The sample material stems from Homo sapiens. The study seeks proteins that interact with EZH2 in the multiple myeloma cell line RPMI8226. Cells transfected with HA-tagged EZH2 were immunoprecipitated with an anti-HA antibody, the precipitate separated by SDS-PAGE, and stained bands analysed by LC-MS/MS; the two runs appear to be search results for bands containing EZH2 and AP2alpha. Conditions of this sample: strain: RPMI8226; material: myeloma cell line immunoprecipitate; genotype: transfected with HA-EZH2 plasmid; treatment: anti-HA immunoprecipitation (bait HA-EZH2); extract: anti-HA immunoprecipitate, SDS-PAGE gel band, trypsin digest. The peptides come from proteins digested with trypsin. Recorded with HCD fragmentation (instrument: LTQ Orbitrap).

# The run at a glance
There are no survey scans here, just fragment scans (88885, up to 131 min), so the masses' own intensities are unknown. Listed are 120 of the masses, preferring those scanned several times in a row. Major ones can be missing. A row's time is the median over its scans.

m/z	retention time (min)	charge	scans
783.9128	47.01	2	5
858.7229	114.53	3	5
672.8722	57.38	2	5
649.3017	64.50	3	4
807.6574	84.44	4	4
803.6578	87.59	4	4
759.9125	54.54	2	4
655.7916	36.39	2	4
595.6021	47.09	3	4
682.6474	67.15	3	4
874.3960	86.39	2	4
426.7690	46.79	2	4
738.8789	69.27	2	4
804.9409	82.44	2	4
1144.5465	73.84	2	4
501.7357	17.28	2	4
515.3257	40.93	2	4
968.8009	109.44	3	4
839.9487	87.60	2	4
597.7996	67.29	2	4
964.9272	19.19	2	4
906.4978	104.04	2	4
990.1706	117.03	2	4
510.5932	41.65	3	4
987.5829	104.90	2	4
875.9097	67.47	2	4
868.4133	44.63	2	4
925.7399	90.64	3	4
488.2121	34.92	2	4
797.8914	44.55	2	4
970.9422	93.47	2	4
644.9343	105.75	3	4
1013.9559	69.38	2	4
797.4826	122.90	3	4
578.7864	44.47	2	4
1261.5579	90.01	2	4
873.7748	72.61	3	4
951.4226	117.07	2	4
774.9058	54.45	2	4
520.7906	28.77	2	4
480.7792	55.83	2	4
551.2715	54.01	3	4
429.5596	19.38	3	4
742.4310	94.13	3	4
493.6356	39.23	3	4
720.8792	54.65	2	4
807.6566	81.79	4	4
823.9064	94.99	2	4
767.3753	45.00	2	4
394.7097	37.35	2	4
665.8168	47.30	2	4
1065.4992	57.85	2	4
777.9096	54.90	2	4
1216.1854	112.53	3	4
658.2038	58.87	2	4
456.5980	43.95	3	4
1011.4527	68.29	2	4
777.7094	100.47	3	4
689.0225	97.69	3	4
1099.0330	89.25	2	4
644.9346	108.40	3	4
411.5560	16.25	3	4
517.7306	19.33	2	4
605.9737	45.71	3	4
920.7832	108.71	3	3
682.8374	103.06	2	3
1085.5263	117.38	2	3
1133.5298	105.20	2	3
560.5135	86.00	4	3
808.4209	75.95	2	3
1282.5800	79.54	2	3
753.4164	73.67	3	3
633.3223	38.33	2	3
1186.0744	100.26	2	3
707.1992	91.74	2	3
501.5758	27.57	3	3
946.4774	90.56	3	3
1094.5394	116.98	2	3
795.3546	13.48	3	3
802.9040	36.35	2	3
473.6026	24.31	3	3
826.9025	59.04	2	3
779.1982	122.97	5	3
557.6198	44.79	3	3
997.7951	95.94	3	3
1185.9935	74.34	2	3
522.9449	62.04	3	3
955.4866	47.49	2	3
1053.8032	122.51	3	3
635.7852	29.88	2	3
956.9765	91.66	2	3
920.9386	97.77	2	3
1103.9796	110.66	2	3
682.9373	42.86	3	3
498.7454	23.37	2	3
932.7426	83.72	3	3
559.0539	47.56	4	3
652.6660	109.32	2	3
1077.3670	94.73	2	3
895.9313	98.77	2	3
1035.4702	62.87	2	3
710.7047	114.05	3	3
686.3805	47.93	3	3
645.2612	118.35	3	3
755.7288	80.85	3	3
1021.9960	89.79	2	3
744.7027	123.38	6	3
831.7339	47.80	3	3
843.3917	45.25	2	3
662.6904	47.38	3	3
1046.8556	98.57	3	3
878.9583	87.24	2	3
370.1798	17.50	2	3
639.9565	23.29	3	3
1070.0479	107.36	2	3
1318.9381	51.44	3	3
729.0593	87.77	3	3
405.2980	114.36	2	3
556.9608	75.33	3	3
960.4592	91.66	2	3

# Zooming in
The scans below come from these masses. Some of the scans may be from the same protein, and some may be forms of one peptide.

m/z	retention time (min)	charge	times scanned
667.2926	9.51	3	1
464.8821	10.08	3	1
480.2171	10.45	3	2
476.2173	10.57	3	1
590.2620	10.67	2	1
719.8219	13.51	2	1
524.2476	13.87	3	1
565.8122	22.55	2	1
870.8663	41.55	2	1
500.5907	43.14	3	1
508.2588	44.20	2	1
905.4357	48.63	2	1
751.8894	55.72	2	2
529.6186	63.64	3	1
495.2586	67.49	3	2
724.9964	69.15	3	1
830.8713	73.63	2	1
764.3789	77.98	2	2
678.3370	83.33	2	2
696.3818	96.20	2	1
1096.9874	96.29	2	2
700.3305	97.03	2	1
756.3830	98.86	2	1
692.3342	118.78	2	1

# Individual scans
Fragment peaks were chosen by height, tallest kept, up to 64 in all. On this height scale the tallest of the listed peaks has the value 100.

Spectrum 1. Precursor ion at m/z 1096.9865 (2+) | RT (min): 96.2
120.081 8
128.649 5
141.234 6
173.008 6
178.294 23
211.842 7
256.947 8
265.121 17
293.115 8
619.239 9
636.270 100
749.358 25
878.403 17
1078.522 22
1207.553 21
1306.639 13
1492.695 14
Plausible peptides:
#1 EYFGGFGEVESIELPM(diox)DNK | 35%
#2 anything else | 65%
Explained peaks: 120.081 = immonium F, 265.121 = a2, 293.115 = b2, 619.239 = y5-NH3, 636.270 = y5, 749.358 = y6, 878.403 = y7, 1078.522 = y9, 1207.553 = y10, 1306.639 = y11, 1492.695 = y13

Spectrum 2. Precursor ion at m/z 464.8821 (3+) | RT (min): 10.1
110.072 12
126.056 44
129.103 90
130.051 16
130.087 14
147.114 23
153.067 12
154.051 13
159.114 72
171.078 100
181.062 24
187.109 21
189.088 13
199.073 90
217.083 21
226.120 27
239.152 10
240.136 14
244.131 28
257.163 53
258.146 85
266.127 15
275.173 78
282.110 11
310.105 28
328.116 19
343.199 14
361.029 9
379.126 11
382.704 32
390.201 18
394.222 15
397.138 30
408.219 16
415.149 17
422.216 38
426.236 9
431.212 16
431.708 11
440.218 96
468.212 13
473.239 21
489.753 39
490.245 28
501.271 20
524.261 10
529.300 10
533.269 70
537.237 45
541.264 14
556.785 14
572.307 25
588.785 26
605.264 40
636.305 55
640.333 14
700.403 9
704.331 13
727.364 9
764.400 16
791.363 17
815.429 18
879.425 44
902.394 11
Plausible peptides:
#1 ESE(-h2o)SVDKVM(ox)DQK | 60%
#2 ES(-h2o)ESVDKVM(ox)DQK | 15%
#3 ESES(-h2o)VDKVM(ox)DQK | 10%
#4 anything else | 15%
The doubt is over which residue is modified.
Explained peaks (best match): 129.103 = y1-H2O, 130.087 = y1-NH3, 147.114 = y1, 159.114 = int(SV-CO), 187.109 = int(SV), 189.088 = a2, 199.073 = b2-H2O, 217.083 = b2, 244.131 = int(DK), 257.163 = y2-H2O, 258.146 = y2-NH3, 275.173 = y2, 310.105 = b3-H2O, 328.116 = b3, 343.199 = int(VDK), 382.704 = y6++, 390.201 = y3, 397.138 = b4-H2O, 408.219 = y7-CH4SO++, 415.149 = b4, 431.212 = y7-H2O++, 431.708 = y7-NH3++, 440.218 = y7++, 473.239 = y4-CH4SO, 489.753 = y8++, 501.271 = y9-CH4SO++, 524.261 = y9-H2O++, 533.269 = y9++, 537.237 = y4, 556.785 = y10-CH4SO++, 572.307 = y5-CH4SO, 588.785 = y10++, 636.305 = y5, 700.403 = y6-CH4SO, 764.400 = y6, 815.429 = y7-CH4SO, 879.425 = y7

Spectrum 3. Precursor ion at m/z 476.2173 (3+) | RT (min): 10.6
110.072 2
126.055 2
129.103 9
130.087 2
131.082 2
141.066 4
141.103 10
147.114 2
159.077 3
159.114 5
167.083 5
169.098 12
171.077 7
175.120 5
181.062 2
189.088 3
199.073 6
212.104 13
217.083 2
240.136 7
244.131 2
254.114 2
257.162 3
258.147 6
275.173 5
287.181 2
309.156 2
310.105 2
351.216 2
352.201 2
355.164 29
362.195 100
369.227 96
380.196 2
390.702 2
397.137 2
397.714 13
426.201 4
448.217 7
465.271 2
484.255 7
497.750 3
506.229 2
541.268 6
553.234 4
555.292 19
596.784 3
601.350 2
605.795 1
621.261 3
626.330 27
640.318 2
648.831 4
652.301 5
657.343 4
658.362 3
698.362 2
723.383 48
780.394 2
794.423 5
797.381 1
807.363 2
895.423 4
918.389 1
Plausible peptides:
#1 ESESVDKVM(diox)DQK | 40%
#2 anything else | 60%
Explained peaks: 129.103 = y1-H2O, 130.087 = y1-NH3, 147.114 = y1, 189.088 = a2, 199.073 = b2-H2O, 217.083 = b2, 257.162 = y2-H2O, 258.147 = y2-NH3, 275.173 = y2, 390.702 = y6++, 448.217 = y7++, 497.750 = y8++, 541.268 = y9++, 553.234 = y4, 596.784 = y10-H2O++, 652.301 = y5, 780.394 = y6, 895.423 = y7

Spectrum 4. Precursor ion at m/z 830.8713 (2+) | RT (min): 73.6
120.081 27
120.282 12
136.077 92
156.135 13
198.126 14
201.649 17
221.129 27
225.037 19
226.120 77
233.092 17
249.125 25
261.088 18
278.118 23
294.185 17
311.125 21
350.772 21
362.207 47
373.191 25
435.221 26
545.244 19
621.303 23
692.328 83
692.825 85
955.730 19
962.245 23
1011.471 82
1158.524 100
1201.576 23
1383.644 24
Plausible peptides:
#1 YNPQFGDAFWNSSK | 90%
Explained peaks: 120.081 = immonium F, 136.077 = immonium Y, 198.126 = int(PQ-CO), 226.120 = int(PQ), 261.088 = b2-NH3, 278.118 = b2, 373.191 = int(PQF), 435.221 = y4, 545.244 = int(PQFGD), 621.303 = y5, 692.328 = y12++, 692.825 = y12++ M+1, 1011.471 = y9, 1158.524 = y10, 1383.644 = y12

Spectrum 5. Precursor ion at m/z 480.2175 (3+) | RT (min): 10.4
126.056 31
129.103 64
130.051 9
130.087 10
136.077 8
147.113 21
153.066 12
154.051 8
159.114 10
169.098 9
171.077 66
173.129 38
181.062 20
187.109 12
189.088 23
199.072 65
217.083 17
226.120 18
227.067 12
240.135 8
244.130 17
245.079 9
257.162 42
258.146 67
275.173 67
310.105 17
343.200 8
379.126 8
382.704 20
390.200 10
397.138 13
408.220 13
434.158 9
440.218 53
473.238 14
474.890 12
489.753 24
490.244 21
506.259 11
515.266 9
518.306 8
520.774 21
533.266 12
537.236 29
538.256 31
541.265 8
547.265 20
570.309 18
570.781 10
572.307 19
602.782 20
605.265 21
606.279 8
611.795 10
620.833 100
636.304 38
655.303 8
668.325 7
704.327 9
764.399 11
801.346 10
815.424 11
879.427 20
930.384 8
Plausible peptides:
#1 ESES(fo)VDKVM(ox)DQK | 65%
#2 ES(fo)ESVDKVM(ox)DQK | 20%
#3 anything else | 15%
The doubt is over which residue is modified.
Explained peaks (best match): 129.103 = y1-H2O, 130.087 = y1-NH3, 147.113 = y1, 189.088 = a2, 199.072 = b2-H2O, 217.083 = b2, 227.067 = int(ES(fo)-H2O), 244.130 = int(DK), 245.079 = int(ES(fo)), 257.162 = y2-H2O, 258.146 = y2-NH3, 275.173 = y2, 343.200 = int(VDK), 382.704 = y6++, 390.200 = y3, 408.220 = y7-CH4SO++, 440.218 = y7++, 473.238 = y4-CH4SO, 489.753 = y8++, 515.266 = y9-CH4SO++, 537.236 = y4, 538.256 = y9-H2O++, 547.265 = y9++, 572.307 = y5-CH4SO, 602.782 = y10-H2O++, 636.304 = y5, 655.303 = y11++, 764.399 = y6, 815.424 = y7-CH4SO, 879.427 = y7

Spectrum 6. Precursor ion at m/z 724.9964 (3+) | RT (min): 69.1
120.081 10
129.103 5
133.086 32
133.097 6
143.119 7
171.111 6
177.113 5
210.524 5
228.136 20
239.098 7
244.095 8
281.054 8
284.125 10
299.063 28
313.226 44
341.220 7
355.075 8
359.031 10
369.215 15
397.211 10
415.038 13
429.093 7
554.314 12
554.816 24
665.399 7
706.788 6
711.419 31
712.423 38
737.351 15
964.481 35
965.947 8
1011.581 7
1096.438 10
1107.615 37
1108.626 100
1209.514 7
Plausible peptides:
#1 NEEDEGKM(ox)FIGGLSWDTTK | 60%
#2 anything else | 40%
Explained peaks: 120.081 = immonium F, 129.103 = y1-H2O, 244.095 = b2, 737.351 = y6, 964.481 = y9, 1096.438 = b9, 1209.514 = b10

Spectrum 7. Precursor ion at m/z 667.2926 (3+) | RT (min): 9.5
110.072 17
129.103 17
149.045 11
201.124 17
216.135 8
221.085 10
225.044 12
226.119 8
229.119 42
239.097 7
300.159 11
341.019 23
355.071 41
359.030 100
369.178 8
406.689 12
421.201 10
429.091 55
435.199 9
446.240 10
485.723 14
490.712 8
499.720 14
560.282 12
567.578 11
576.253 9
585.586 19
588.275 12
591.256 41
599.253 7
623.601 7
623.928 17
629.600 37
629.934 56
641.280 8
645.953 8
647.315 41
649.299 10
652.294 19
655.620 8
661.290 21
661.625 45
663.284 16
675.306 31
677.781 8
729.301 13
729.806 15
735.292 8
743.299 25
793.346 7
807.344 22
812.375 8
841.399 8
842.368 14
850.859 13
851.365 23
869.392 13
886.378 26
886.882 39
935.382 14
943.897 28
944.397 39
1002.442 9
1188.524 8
Plausible peptides:
#1 IDASKNEEDEGHS(fo)NSSPR | 80%
#2 anything else | 20%
Explained peaks: 110.072 = immonium H, 201.124 = a2, 229.119 = b2, 300.159 = b3, 369.178 = b4-H2O, 406.689 = y7++, 435.199 = y8++, 446.240 = y4, 490.712 = y9-H2O++, 499.720 = y9++, 560.282 = y5, 567.578 = y15+++, 591.256 = y16+++, 629.600 = y17+++, 629.934 = y17+++ M+1, 661.290 = precursor-H2O+++, 661.625 = precursor-NH3+++, 663.284 = b12++, 675.306 = y6, 743.299 = y13++, 807.344 = y14++, 812.375 = y7, 850.859 = y15++, 851.365 = y8-H2O, 869.392 = y8, 886.378 = y16++, 886.882 = y16++ M+1, 935.382 = y17-NH3++, 943.897 = y17++, 944.397 = y17++ M+1, 1002.442 = b9, 1188.524 = b11

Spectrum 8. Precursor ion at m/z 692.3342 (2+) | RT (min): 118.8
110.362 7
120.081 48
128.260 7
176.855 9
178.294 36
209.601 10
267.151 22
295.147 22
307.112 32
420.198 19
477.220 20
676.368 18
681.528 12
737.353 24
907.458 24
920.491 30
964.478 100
Plausible peptides:
#1 (fo)-MFIGGLSWDTTK | 40%
#2 anything else | 60%
Explained peaks: 120.081 = immonium F, 307.112 = b2, 420.198 = b3, 477.220 = b4, 737.353 = y6, 907.458 = y8, 964.478 = y9

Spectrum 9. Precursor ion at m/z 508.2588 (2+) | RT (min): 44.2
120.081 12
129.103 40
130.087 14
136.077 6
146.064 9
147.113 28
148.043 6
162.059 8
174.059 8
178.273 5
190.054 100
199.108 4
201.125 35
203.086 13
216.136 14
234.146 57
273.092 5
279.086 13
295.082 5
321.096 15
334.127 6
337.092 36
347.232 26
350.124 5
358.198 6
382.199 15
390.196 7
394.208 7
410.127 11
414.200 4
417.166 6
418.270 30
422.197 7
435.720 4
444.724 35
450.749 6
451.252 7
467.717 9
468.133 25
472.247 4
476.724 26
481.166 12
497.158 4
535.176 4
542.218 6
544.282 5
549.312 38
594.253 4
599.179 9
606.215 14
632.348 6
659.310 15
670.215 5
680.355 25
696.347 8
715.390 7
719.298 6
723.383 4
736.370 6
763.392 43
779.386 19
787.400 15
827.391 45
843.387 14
Plausible peptides:
#1 DLKDYFSK | 99%
Explained peaks: 120.081 = immonium F, 129.103 = y1-H2O, 130.087 = y1-NH3, 136.077 = immonium Y, 147.113 = y1, 201.125 = a2, 216.136 = y2-H2O, 234.146 = y2, 394.208 = y6++, 450.749 = y7++, 451.252 = y7++ M+1, 472.247 = b4, 544.282 = y4, 659.310 = y5, 787.400 = y6

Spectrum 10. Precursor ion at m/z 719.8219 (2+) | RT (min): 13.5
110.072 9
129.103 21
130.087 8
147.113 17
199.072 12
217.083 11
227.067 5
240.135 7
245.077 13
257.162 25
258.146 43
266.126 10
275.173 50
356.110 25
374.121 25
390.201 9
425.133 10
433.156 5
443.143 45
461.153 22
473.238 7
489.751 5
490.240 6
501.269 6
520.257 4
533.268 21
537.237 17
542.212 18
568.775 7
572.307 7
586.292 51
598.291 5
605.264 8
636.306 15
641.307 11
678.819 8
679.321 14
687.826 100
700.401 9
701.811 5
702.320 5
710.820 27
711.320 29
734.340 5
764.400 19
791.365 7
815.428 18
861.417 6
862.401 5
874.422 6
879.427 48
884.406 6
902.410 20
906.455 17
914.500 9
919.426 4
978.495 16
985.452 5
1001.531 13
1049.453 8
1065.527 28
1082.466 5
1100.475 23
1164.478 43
Plausible peptides:
#1 (fo)-ESESVDKVM(ox)DQK | 90%
Explained peaks: 129.103 = y1-H2O, 130.087 = y1-NH3, 147.113 = y1, 217.083 = a2, 227.067 = b2-H2O, 245.077 = b2, 257.162 = y2-H2O, 258.146 = y2-NH3, 275.173 = y2, 356.110 = b3-H2O, 374.121 = b3, 390.201 = y3, 433.156 = a4, 443.143 = b4-H2O, 461.153 = b4, 473.238 = y4-CH4SO, 489.751 = y8++, 501.269 = y9-CH4SO++, 533.268 = y9++, 537.237 = y4, 542.212 = b5-H2O, 572.307 = y5-CH4SO, 636.306 = y5, 641.307 = y11++, 687.826 = precursor-CH4SO++, 700.401 = y6-CH4SO, 710.820 = precursor-H2O++, 711.320 = precursor-H2O++ M+1, 764.400 = y6, 815.428 = y7-CH4SO, 861.417 = y7-H2O, 862.401 = y7-NH3, 874.422 = a8, 879.427 = y7, 884.406 = b8-H2O, 902.410 = b8, 914.500 = y8-CH4SO, 978.495 = y8, 985.452 = b9-CH4SO, 1001.531 = y9-CH4SO, 1049.453 = b9, 1065.527 = y9, 1100.475 = b10-CH4SO, 1164.478 = b10

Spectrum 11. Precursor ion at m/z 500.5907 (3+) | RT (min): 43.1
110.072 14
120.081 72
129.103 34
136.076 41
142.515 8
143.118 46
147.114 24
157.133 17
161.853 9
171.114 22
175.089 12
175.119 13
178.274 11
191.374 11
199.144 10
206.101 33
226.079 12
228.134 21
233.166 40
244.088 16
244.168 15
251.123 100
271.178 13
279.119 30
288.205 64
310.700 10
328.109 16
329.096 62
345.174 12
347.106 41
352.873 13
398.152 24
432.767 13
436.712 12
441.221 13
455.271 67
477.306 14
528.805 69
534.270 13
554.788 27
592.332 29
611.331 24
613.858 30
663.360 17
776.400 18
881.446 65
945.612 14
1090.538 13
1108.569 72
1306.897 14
Plausible peptides:
#1 MFIGGLSW(ox)DTTKK | 75%
#2 anything else | 25%
Explained peaks: 120.081 = immonium F, 129.103 = y1-H2O, 147.114 = y1, 228.134 = int(IGG), 251.123 = a2, 279.119 = b2, 441.221 = y7++, 477.306 = y4, 554.788 = y10++, 592.332 = y5, 611.331 = y11++, 776.400 = y6-H2O, 881.446 = y7, 1108.569 = y10

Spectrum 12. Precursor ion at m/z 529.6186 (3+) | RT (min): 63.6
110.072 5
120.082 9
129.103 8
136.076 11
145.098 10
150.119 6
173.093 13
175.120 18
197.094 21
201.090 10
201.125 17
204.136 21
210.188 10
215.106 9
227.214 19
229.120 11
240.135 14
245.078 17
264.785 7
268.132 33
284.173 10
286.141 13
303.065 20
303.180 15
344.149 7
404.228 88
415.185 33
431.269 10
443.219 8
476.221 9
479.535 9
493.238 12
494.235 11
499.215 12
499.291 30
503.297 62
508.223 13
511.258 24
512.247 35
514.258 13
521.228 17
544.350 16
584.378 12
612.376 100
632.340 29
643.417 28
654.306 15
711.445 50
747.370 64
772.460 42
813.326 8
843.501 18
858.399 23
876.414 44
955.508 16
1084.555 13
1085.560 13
Plausible peptides:
#1 KGLEAIVEDEVTQR | 99%
Explained peaks: 173.093 = int(EA-CO), 175.120 = y1, 201.090 = int(EA), 201.125 = int(VT), 229.120 = int(VE), 245.078 = int(ED), 303.180 = y2, 344.149 = int(VED), 404.228 = y3, 499.291 = b5, 503.297 = y4, 584.378 = a6, 612.376 = b6, 632.340 = y5, 711.445 = b7, 747.370 = y6, 858.399 = y7-H2O, 876.414 = y7, 955.508 = b9, 1084.555 = b10, 1085.560 = b10 M+1

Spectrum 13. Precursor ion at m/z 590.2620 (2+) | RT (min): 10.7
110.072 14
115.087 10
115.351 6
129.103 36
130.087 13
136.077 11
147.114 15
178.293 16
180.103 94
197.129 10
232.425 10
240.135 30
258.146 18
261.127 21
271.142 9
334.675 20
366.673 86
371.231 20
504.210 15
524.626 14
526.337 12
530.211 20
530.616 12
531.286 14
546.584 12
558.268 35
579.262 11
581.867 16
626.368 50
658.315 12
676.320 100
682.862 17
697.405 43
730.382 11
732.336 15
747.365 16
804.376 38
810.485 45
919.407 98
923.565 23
Plausible peptides:
#1 LM(ox)DGAPSESEK | 99%
Explained peaks: 129.103 = y1-H2O, 130.087 = y1-NH3, 147.114 = y1, 197.129 = b2-CH4SO, 258.146 = y2-H2O, 261.127 = b2, 504.210 = b5, 530.211 = int(PSESE), 558.268 = precursor-CH4SO++, 579.262 = y5, 658.315 = y6-H2O, 676.320 = y6, 747.365 = y7, 804.376 = y8, 919.407 = y9

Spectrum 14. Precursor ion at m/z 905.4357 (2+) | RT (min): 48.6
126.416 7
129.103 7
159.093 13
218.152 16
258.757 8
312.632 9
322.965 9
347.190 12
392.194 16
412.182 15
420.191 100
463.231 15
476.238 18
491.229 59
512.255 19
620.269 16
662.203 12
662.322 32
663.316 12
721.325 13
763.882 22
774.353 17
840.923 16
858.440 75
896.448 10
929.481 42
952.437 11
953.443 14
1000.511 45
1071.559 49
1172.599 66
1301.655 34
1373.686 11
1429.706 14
Plausible peptides:
#1 EPGPGAETAAAPVWEEAK | 99%
Explained peaks: 129.103 = y1-H2O, 159.093 = immonium W, 218.152 = y2, 347.190 = y3, 420.191 = b5-H2O, 476.238 = y4, 491.229 = b6-H2O, 512.255 = int(PVWE), 620.269 = b7-H2O, 662.322 = y5, 721.325 = b8-H2O, 763.882 = y15++, 840.923 = y17++, 858.440 = y7, 896.448 = precursor-H2O++, 929.481 = y8, 952.437 = b11, 953.443 = b11 M+1, 1000.511 = y9, 1071.559 = y10, 1172.599 = y11, 1301.655 = y12, 1429.706 = y14

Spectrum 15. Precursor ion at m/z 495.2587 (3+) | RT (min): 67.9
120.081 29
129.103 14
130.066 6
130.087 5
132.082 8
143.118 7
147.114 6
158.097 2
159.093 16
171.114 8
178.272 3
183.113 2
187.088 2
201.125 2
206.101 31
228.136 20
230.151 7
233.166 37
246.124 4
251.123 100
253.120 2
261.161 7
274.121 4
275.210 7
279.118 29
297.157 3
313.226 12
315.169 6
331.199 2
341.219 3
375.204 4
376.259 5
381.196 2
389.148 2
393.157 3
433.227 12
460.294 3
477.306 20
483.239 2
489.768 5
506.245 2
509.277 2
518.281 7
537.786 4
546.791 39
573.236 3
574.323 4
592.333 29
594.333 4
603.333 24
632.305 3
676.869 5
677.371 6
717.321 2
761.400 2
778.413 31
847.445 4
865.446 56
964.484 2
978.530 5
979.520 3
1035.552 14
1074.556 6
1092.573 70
Plausible peptides:
#1 MFIGGLSWDTTKK | 99%
Explained peaks: 120.081 = immonium F, 129.103 = y1-H2O, 130.087 = y1-NH3, 143.118 = int(IG-CO), 147.114 = y1, 159.093 = immonium W, 171.114 = int(IG), 183.113 = int(LS-H2O), 201.125 = int(LS), 228.136 = int(IGG), 230.151 = y4-H2O++, 233.166 = int(FI-CO), 246.124 = int(SW-CO), 251.123 = a2, 261.161 = int(FI), 274.121 = int(SW), 275.210 = y2, 279.118 = b2, 315.169 = int(GGLS), 331.199 = int(TTK), 341.219 = int(IGGL), 375.204 = int(FIGG), 376.259 = y3, 381.196 = y6-NH3++, 389.148 = int(SWD), 433.227 = y7++, 477.306 = y4, 489.768 = y8++, 506.245 = b5, 509.277 = y9-H2O++, 518.281 = y9++, 537.786 = y10-H2O++, 546.791 = y10++, 574.323 = y5-H2O, 592.333 = y5, 594.333 = y11-H2O++, 603.333 = y11++, 676.869 = y12++, 677.371 = y12++ M+1, 778.413 = y6, 865.446 = y7, 978.530 = y8, 1035.552 = y9, 1074.556 = y10-H2O, 1092.573 = y10

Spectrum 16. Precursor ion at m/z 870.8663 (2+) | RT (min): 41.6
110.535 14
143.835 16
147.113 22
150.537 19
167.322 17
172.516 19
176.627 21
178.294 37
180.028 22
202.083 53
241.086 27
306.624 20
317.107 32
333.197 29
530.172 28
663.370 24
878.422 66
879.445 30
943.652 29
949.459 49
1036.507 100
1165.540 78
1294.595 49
Plausible peptides:
#1 NSDEEESASESELWK isolated at M+1 | 99%
Explained peaks: 147.113 = y1, 202.083 = b2, 317.107 = b3, 333.197 = y2, 878.422 = y7, 949.459 = y8, 1036.507 = y9, 1165.540 = y10, 1294.595 = y11

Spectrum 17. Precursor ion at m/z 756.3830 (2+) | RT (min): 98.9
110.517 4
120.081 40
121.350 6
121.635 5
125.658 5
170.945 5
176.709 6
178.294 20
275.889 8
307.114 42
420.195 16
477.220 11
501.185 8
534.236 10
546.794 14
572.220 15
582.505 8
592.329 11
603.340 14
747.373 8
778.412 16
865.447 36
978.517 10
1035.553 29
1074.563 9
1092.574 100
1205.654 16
Against scan 15, this peptide measures about 28.00 Da heavier. Shared peaks include that scan's y5, y6, y7, y8, y9, y10, y10++ and y11++. Shifted by that mass: that scan's b2 to 307.114, b5 to 534.236.
Plausible peptides:
#1 (fo)-MFIGGLSWDTTKK | 90%
Explained peaks: 120.081 = immonium F, 307.114 = b2, 420.195 = b3, 477.220 = b4, 534.236 = b5, 546.794 = y10++, 592.329 = y5, 603.340 = y11++, 747.373 = precursor-H2O++, 778.412 = y6, 865.447 = y7, 978.517 = y8, 1035.553 = y9, 1074.563 = y10-H2O, 1092.574 = y10, 1205.654 = y11

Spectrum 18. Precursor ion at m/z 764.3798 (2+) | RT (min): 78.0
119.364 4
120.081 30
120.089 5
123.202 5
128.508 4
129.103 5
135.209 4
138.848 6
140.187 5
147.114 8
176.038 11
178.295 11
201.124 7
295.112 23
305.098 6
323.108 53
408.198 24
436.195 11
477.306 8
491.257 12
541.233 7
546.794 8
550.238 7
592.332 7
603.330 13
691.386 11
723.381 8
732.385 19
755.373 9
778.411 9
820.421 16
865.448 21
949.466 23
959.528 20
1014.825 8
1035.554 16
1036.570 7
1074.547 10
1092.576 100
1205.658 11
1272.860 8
Relative to scan 17, this peptide measures about 15.99 Da heavier. The peaks in common include scan 17's y5, y6, y7, y9, y10, y10++, y11 and y11++. Shifted by that mass: that scan's b2 to 323.108, b3 to 436.195, b5 to 550.238.
Plausible peptides:
#1 (fo)-M(ox)FIGGLSWDTTKK | 90%
Explained peaks: 120.081 = immonium F, 129.103 = y1-H2O, 147.114 = y1, 176.038 = b1, 201.124 = int(LS), 295.112 = a2, 305.098 = b2-H2O, 323.108 = b2, 408.198 = a3, 436.195 = b3, 477.306 = y4, 546.794 = y10++, 550.238 = b5, 592.332 = y5, 603.330 = y11++, 732.385 = precursor-CH4SO++, 755.373 = precursor-H2O++, 778.411 = y6, 865.448 = y7, 1035.554 = y9, 1092.576 = y10, 1205.658 = y11

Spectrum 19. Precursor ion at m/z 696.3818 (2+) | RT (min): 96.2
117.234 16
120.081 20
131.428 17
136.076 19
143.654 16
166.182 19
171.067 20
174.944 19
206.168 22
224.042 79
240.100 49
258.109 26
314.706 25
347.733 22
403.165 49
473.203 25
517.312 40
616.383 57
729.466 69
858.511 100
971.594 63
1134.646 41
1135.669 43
Plausible peptides:
#1 EQYLELVSAALR | 99%
Explained peaks: 136.076 = immonium Y, 240.100 = b2-H2O, 258.109 = b2, 403.165 = b3-H2O, 517.312 = y5, 616.383 = y6, 729.466 = y7, 858.511 = y8, 971.594 = y9, 1134.646 = y10

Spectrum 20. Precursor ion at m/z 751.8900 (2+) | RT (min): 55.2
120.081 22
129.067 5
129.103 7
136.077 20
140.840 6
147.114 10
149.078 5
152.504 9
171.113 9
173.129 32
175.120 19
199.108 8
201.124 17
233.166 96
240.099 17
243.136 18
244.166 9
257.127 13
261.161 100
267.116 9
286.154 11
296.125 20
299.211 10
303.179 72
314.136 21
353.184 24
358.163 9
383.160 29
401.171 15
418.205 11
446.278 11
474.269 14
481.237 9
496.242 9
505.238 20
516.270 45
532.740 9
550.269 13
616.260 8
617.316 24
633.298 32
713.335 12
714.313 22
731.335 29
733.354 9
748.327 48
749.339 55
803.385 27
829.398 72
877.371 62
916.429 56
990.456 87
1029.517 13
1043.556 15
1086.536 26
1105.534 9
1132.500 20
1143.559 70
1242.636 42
Plausible peptides:
#1 IFVGGLSPDTPE(me)EK | 45%
#2 IFVGGLSPDTPEE(me)K | 45%
The doubt is over which residue is modified.
Explained peaks (best match): 120.081 = immonium F, 129.103 = y1-H2O, 147.114 = y1, 233.166 = a2, 261.161 = b2, 296.125 = int(PDT-H2O), 314.136 = int(PDT), 401.171 = int(SPDT), 446.278 = a5, 474.269 = b5, 516.270 = y4, 617.316 = y5, 829.398 = y7, 916.429 = y8, 1029.517 = y9, 1086.536 = y10, 1143.559 = y11, 1242.636 = y12

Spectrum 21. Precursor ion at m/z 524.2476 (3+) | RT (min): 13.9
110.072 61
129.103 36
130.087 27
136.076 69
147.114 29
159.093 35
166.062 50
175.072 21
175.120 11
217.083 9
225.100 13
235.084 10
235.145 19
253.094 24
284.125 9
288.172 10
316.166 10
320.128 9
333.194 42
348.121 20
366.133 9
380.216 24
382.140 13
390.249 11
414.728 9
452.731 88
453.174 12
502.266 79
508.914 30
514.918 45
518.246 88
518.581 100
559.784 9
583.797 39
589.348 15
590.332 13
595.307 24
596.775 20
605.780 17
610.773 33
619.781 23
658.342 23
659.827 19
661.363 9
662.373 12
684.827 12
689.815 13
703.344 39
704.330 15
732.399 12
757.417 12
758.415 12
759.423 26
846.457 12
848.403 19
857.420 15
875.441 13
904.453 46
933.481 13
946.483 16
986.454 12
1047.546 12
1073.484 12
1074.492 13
Plausible peptides:
#1 (fo)-HSEAATAQREEWK | 85%
#2 anything else | 15%
Explained peaks: 110.072 = immonium H, 129.103 = y1-H2O, 130.087 = y1-NH3, 147.114 = y1, 159.093 = immonium W, 166.062 = b1, 217.083 = int(SE), 225.100 = a2, 235.084 = b2-H2O, 253.094 = b2, 316.166 = y2-NH3, 333.194 = y2, 382.140 = b3, 453.174 = b4, 518.246 = precursor-H2O+++, 518.581 = precursor-H2O+++ M+1, 559.784 = y9++, 595.307 = y10++, 610.773 = b11-H2O++, 619.781 = b11++, 659.827 = y11++, 703.344 = y12++, 875.441 = y6, 946.483 = y7

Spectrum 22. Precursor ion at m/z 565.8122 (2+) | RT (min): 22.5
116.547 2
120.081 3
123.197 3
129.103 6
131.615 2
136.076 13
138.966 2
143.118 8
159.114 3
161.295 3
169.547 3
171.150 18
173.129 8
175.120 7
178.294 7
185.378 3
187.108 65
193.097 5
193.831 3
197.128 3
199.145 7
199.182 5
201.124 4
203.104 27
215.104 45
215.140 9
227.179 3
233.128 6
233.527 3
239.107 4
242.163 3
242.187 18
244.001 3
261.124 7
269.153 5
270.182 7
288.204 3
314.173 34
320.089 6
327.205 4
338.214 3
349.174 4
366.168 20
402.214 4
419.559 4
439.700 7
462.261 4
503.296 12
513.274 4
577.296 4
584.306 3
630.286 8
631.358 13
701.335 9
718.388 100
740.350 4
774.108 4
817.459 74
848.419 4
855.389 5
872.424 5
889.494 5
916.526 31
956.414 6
Plausible peptides:
#1 DVVVSQSQLR | 99%
Explained peaks: 171.150 = int(VV-CO), 175.120 = y1, 187.108 = a2, 199.145 = int(VV), 215.104 = b2, 288.204 = y2, 314.173 = b3, 503.296 = y4, 631.358 = y5, 718.388 = y6, 817.459 = y7, 916.526 = y8

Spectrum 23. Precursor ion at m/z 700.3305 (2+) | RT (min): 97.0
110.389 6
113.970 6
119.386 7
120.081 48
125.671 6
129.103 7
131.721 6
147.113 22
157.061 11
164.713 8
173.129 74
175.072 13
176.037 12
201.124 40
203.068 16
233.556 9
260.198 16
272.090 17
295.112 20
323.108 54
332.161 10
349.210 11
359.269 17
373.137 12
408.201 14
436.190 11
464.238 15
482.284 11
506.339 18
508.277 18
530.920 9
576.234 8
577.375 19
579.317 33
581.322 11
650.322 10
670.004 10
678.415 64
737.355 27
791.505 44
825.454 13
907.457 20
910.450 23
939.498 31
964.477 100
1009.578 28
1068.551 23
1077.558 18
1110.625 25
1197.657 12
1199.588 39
Against scan 18, the neutral mass is about 128.10 Da lighter. Shared peaks include that scan's b1, b2, b3 and y1. Moved by the same mass: scan 18's y4 to 349.210 (y3 here), y5 to 464.238 (y4 here), y6 to 650.322 (y5 here), y7 to 737.355 (y6 here), y9 to 907.457 (y8 here).
Plausible peptides:
#1 (fo)-M(ox)FIGGLSWDTTK | 85%
#2 anything else | 15%
Explained peaks: 120.081 = immonium F, 129.103 = y1-H2O, 147.113 = y1, 176.037 = b1, 295.112 = a2, 323.108 = b2, 349.210 = y3, 408.201 = a3, 436.190 = b3, 464.238 = y4, 650.322 = y5, 737.355 = y6, 907.457 = y8, 964.477 = y9, 1077.558 = y10

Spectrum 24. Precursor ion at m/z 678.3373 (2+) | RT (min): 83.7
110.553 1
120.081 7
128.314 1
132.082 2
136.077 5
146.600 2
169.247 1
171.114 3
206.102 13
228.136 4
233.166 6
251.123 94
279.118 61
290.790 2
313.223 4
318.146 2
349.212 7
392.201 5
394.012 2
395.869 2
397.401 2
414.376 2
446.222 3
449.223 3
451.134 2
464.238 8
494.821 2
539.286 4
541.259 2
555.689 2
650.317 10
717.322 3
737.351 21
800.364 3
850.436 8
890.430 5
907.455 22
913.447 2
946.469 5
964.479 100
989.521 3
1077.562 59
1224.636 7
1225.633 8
Compared with scan 15, the neutral mass is about 128.09 Da lighter. Recurring here: scan 15's b2. Shifted by that mass: scan 15's y4 to 349.212 (y3 here), y5 to 464.238 (y4 here), y6 to 650.317 (y5 here), y7 to 737.351 (y6 here), y8 to 850.436 (y7 here).
Plausible peptides:
#1 MFIGGLSWDTTK | 99%
Explained peaks: 120.081 = immonium F, 171.114 = int(IG), 228.136 = int(IGG), 251.123 = a2, 279.118 = b2, 349.212 = y3, 392.201 = b3, 449.223 = b4, 464.238 = y4, 539.286 = y10++, 650.317 = y5, 737.351 = y6, 850.436 = y7, 890.430 = y8-NH3, 907.455 = y8, 946.469 = y9-H2O, 964.479 = y9, 1077.562 = y10, 1224.636 = y11, 1225.633 = y11 M+1

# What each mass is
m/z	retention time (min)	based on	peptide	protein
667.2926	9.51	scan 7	IDASKNEEDEGHS(fo)NSSPR (uncertain)	HNRNPD, if the peptide is right
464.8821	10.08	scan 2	ESE(-h2o)SVDKVM(ox)DQK (site uncertain)	HNRNPD
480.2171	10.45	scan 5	ESES(fo)VDKVM(ox)DQK (site uncertain)	HNRNPD
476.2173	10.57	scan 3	ESESVDKVM(diox)DQK (only a guess)	HNRNPD, if the peptide is right
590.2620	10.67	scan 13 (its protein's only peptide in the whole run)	LM(ox)DGAPSESEK	SMYD3 (rests on one peptide)
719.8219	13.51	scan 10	(fo)-ESESVDKVM(ox)DQK	HNRNPD
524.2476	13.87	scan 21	(fo)-HSEAATAQREEWK	HNRNPD
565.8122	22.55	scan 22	DVVVSQSQLR	NT5C1A
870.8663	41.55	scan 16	NSDEEESASESELWK isolated at M+1	FRA10AC1
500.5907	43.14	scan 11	MFIGGLSW(ox)DTTKK (uncertain)	HNRNPD, if the peptide is right
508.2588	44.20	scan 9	DLKDYFSK	HNRNPD
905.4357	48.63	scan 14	EPGPGAETAAAPVWEEAK	NT5C1A
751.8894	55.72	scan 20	IFVGGLSPDTPE(me)EK (site uncertain)	HNRNPD
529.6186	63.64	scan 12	KGLEAIVEDEVTQR	GPAT3
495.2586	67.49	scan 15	MFIGGLSWDTTKK	HNRNPD
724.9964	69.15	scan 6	NEEDEGKM(ox)FIGGLSWDTTK (uncertain)	a variant or close relative of HNRNPD, if the peptide is right
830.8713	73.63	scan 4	YNPQFGDAFWNSSK	GPAT3
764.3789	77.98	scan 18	(fo)-M(ox)FIGGLSWDTTKK	HNRNPD
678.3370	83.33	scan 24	MFIGGLSWDTTK	HNRNPD
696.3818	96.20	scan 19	EQYLELVSAALR	NOA1
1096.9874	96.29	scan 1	EYFGGFGEVESIELPM(diox)DNK (only a guess)	HNRNPD, if the peptide is right
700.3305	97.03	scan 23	(fo)-M(ox)FIGGLSWDTTK	HNRNPD
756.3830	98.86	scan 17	(fo)-MFIGGLSWDTTKK	HNRNPD
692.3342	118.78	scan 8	(fo)-MFIGGLSWDTTK (only a guess)	HNRNPD, if the peptide is right

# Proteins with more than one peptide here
- Scans 2, 5, 9, 10, 15, 17, 18, 20, 21, 23 and 24: 6 peptides of Heterogeneous nuclear ribonucleoprotein D0 (HNRNPD, Q14103). These scans cover residues 86-119, 147-158 and 184-197 of its 355 residues. Scans 1, 3, 6, 7, 8 and 11 may belong here too.
- Scans 4 and 12: 2 peptides of Glycerol-3-phosphate acyltransferase 3 (GPAT3, Q53EU6). These scans cover residues 102-115 and 333-346 of its 434 residues.
- Scans 14 and 22: 2 peptides of Cytosolic 5'-nucleotidase 1A (NT5C1A, Q9BXI3). These scans cover residues 14-31 and 198-207 of its 368 residues.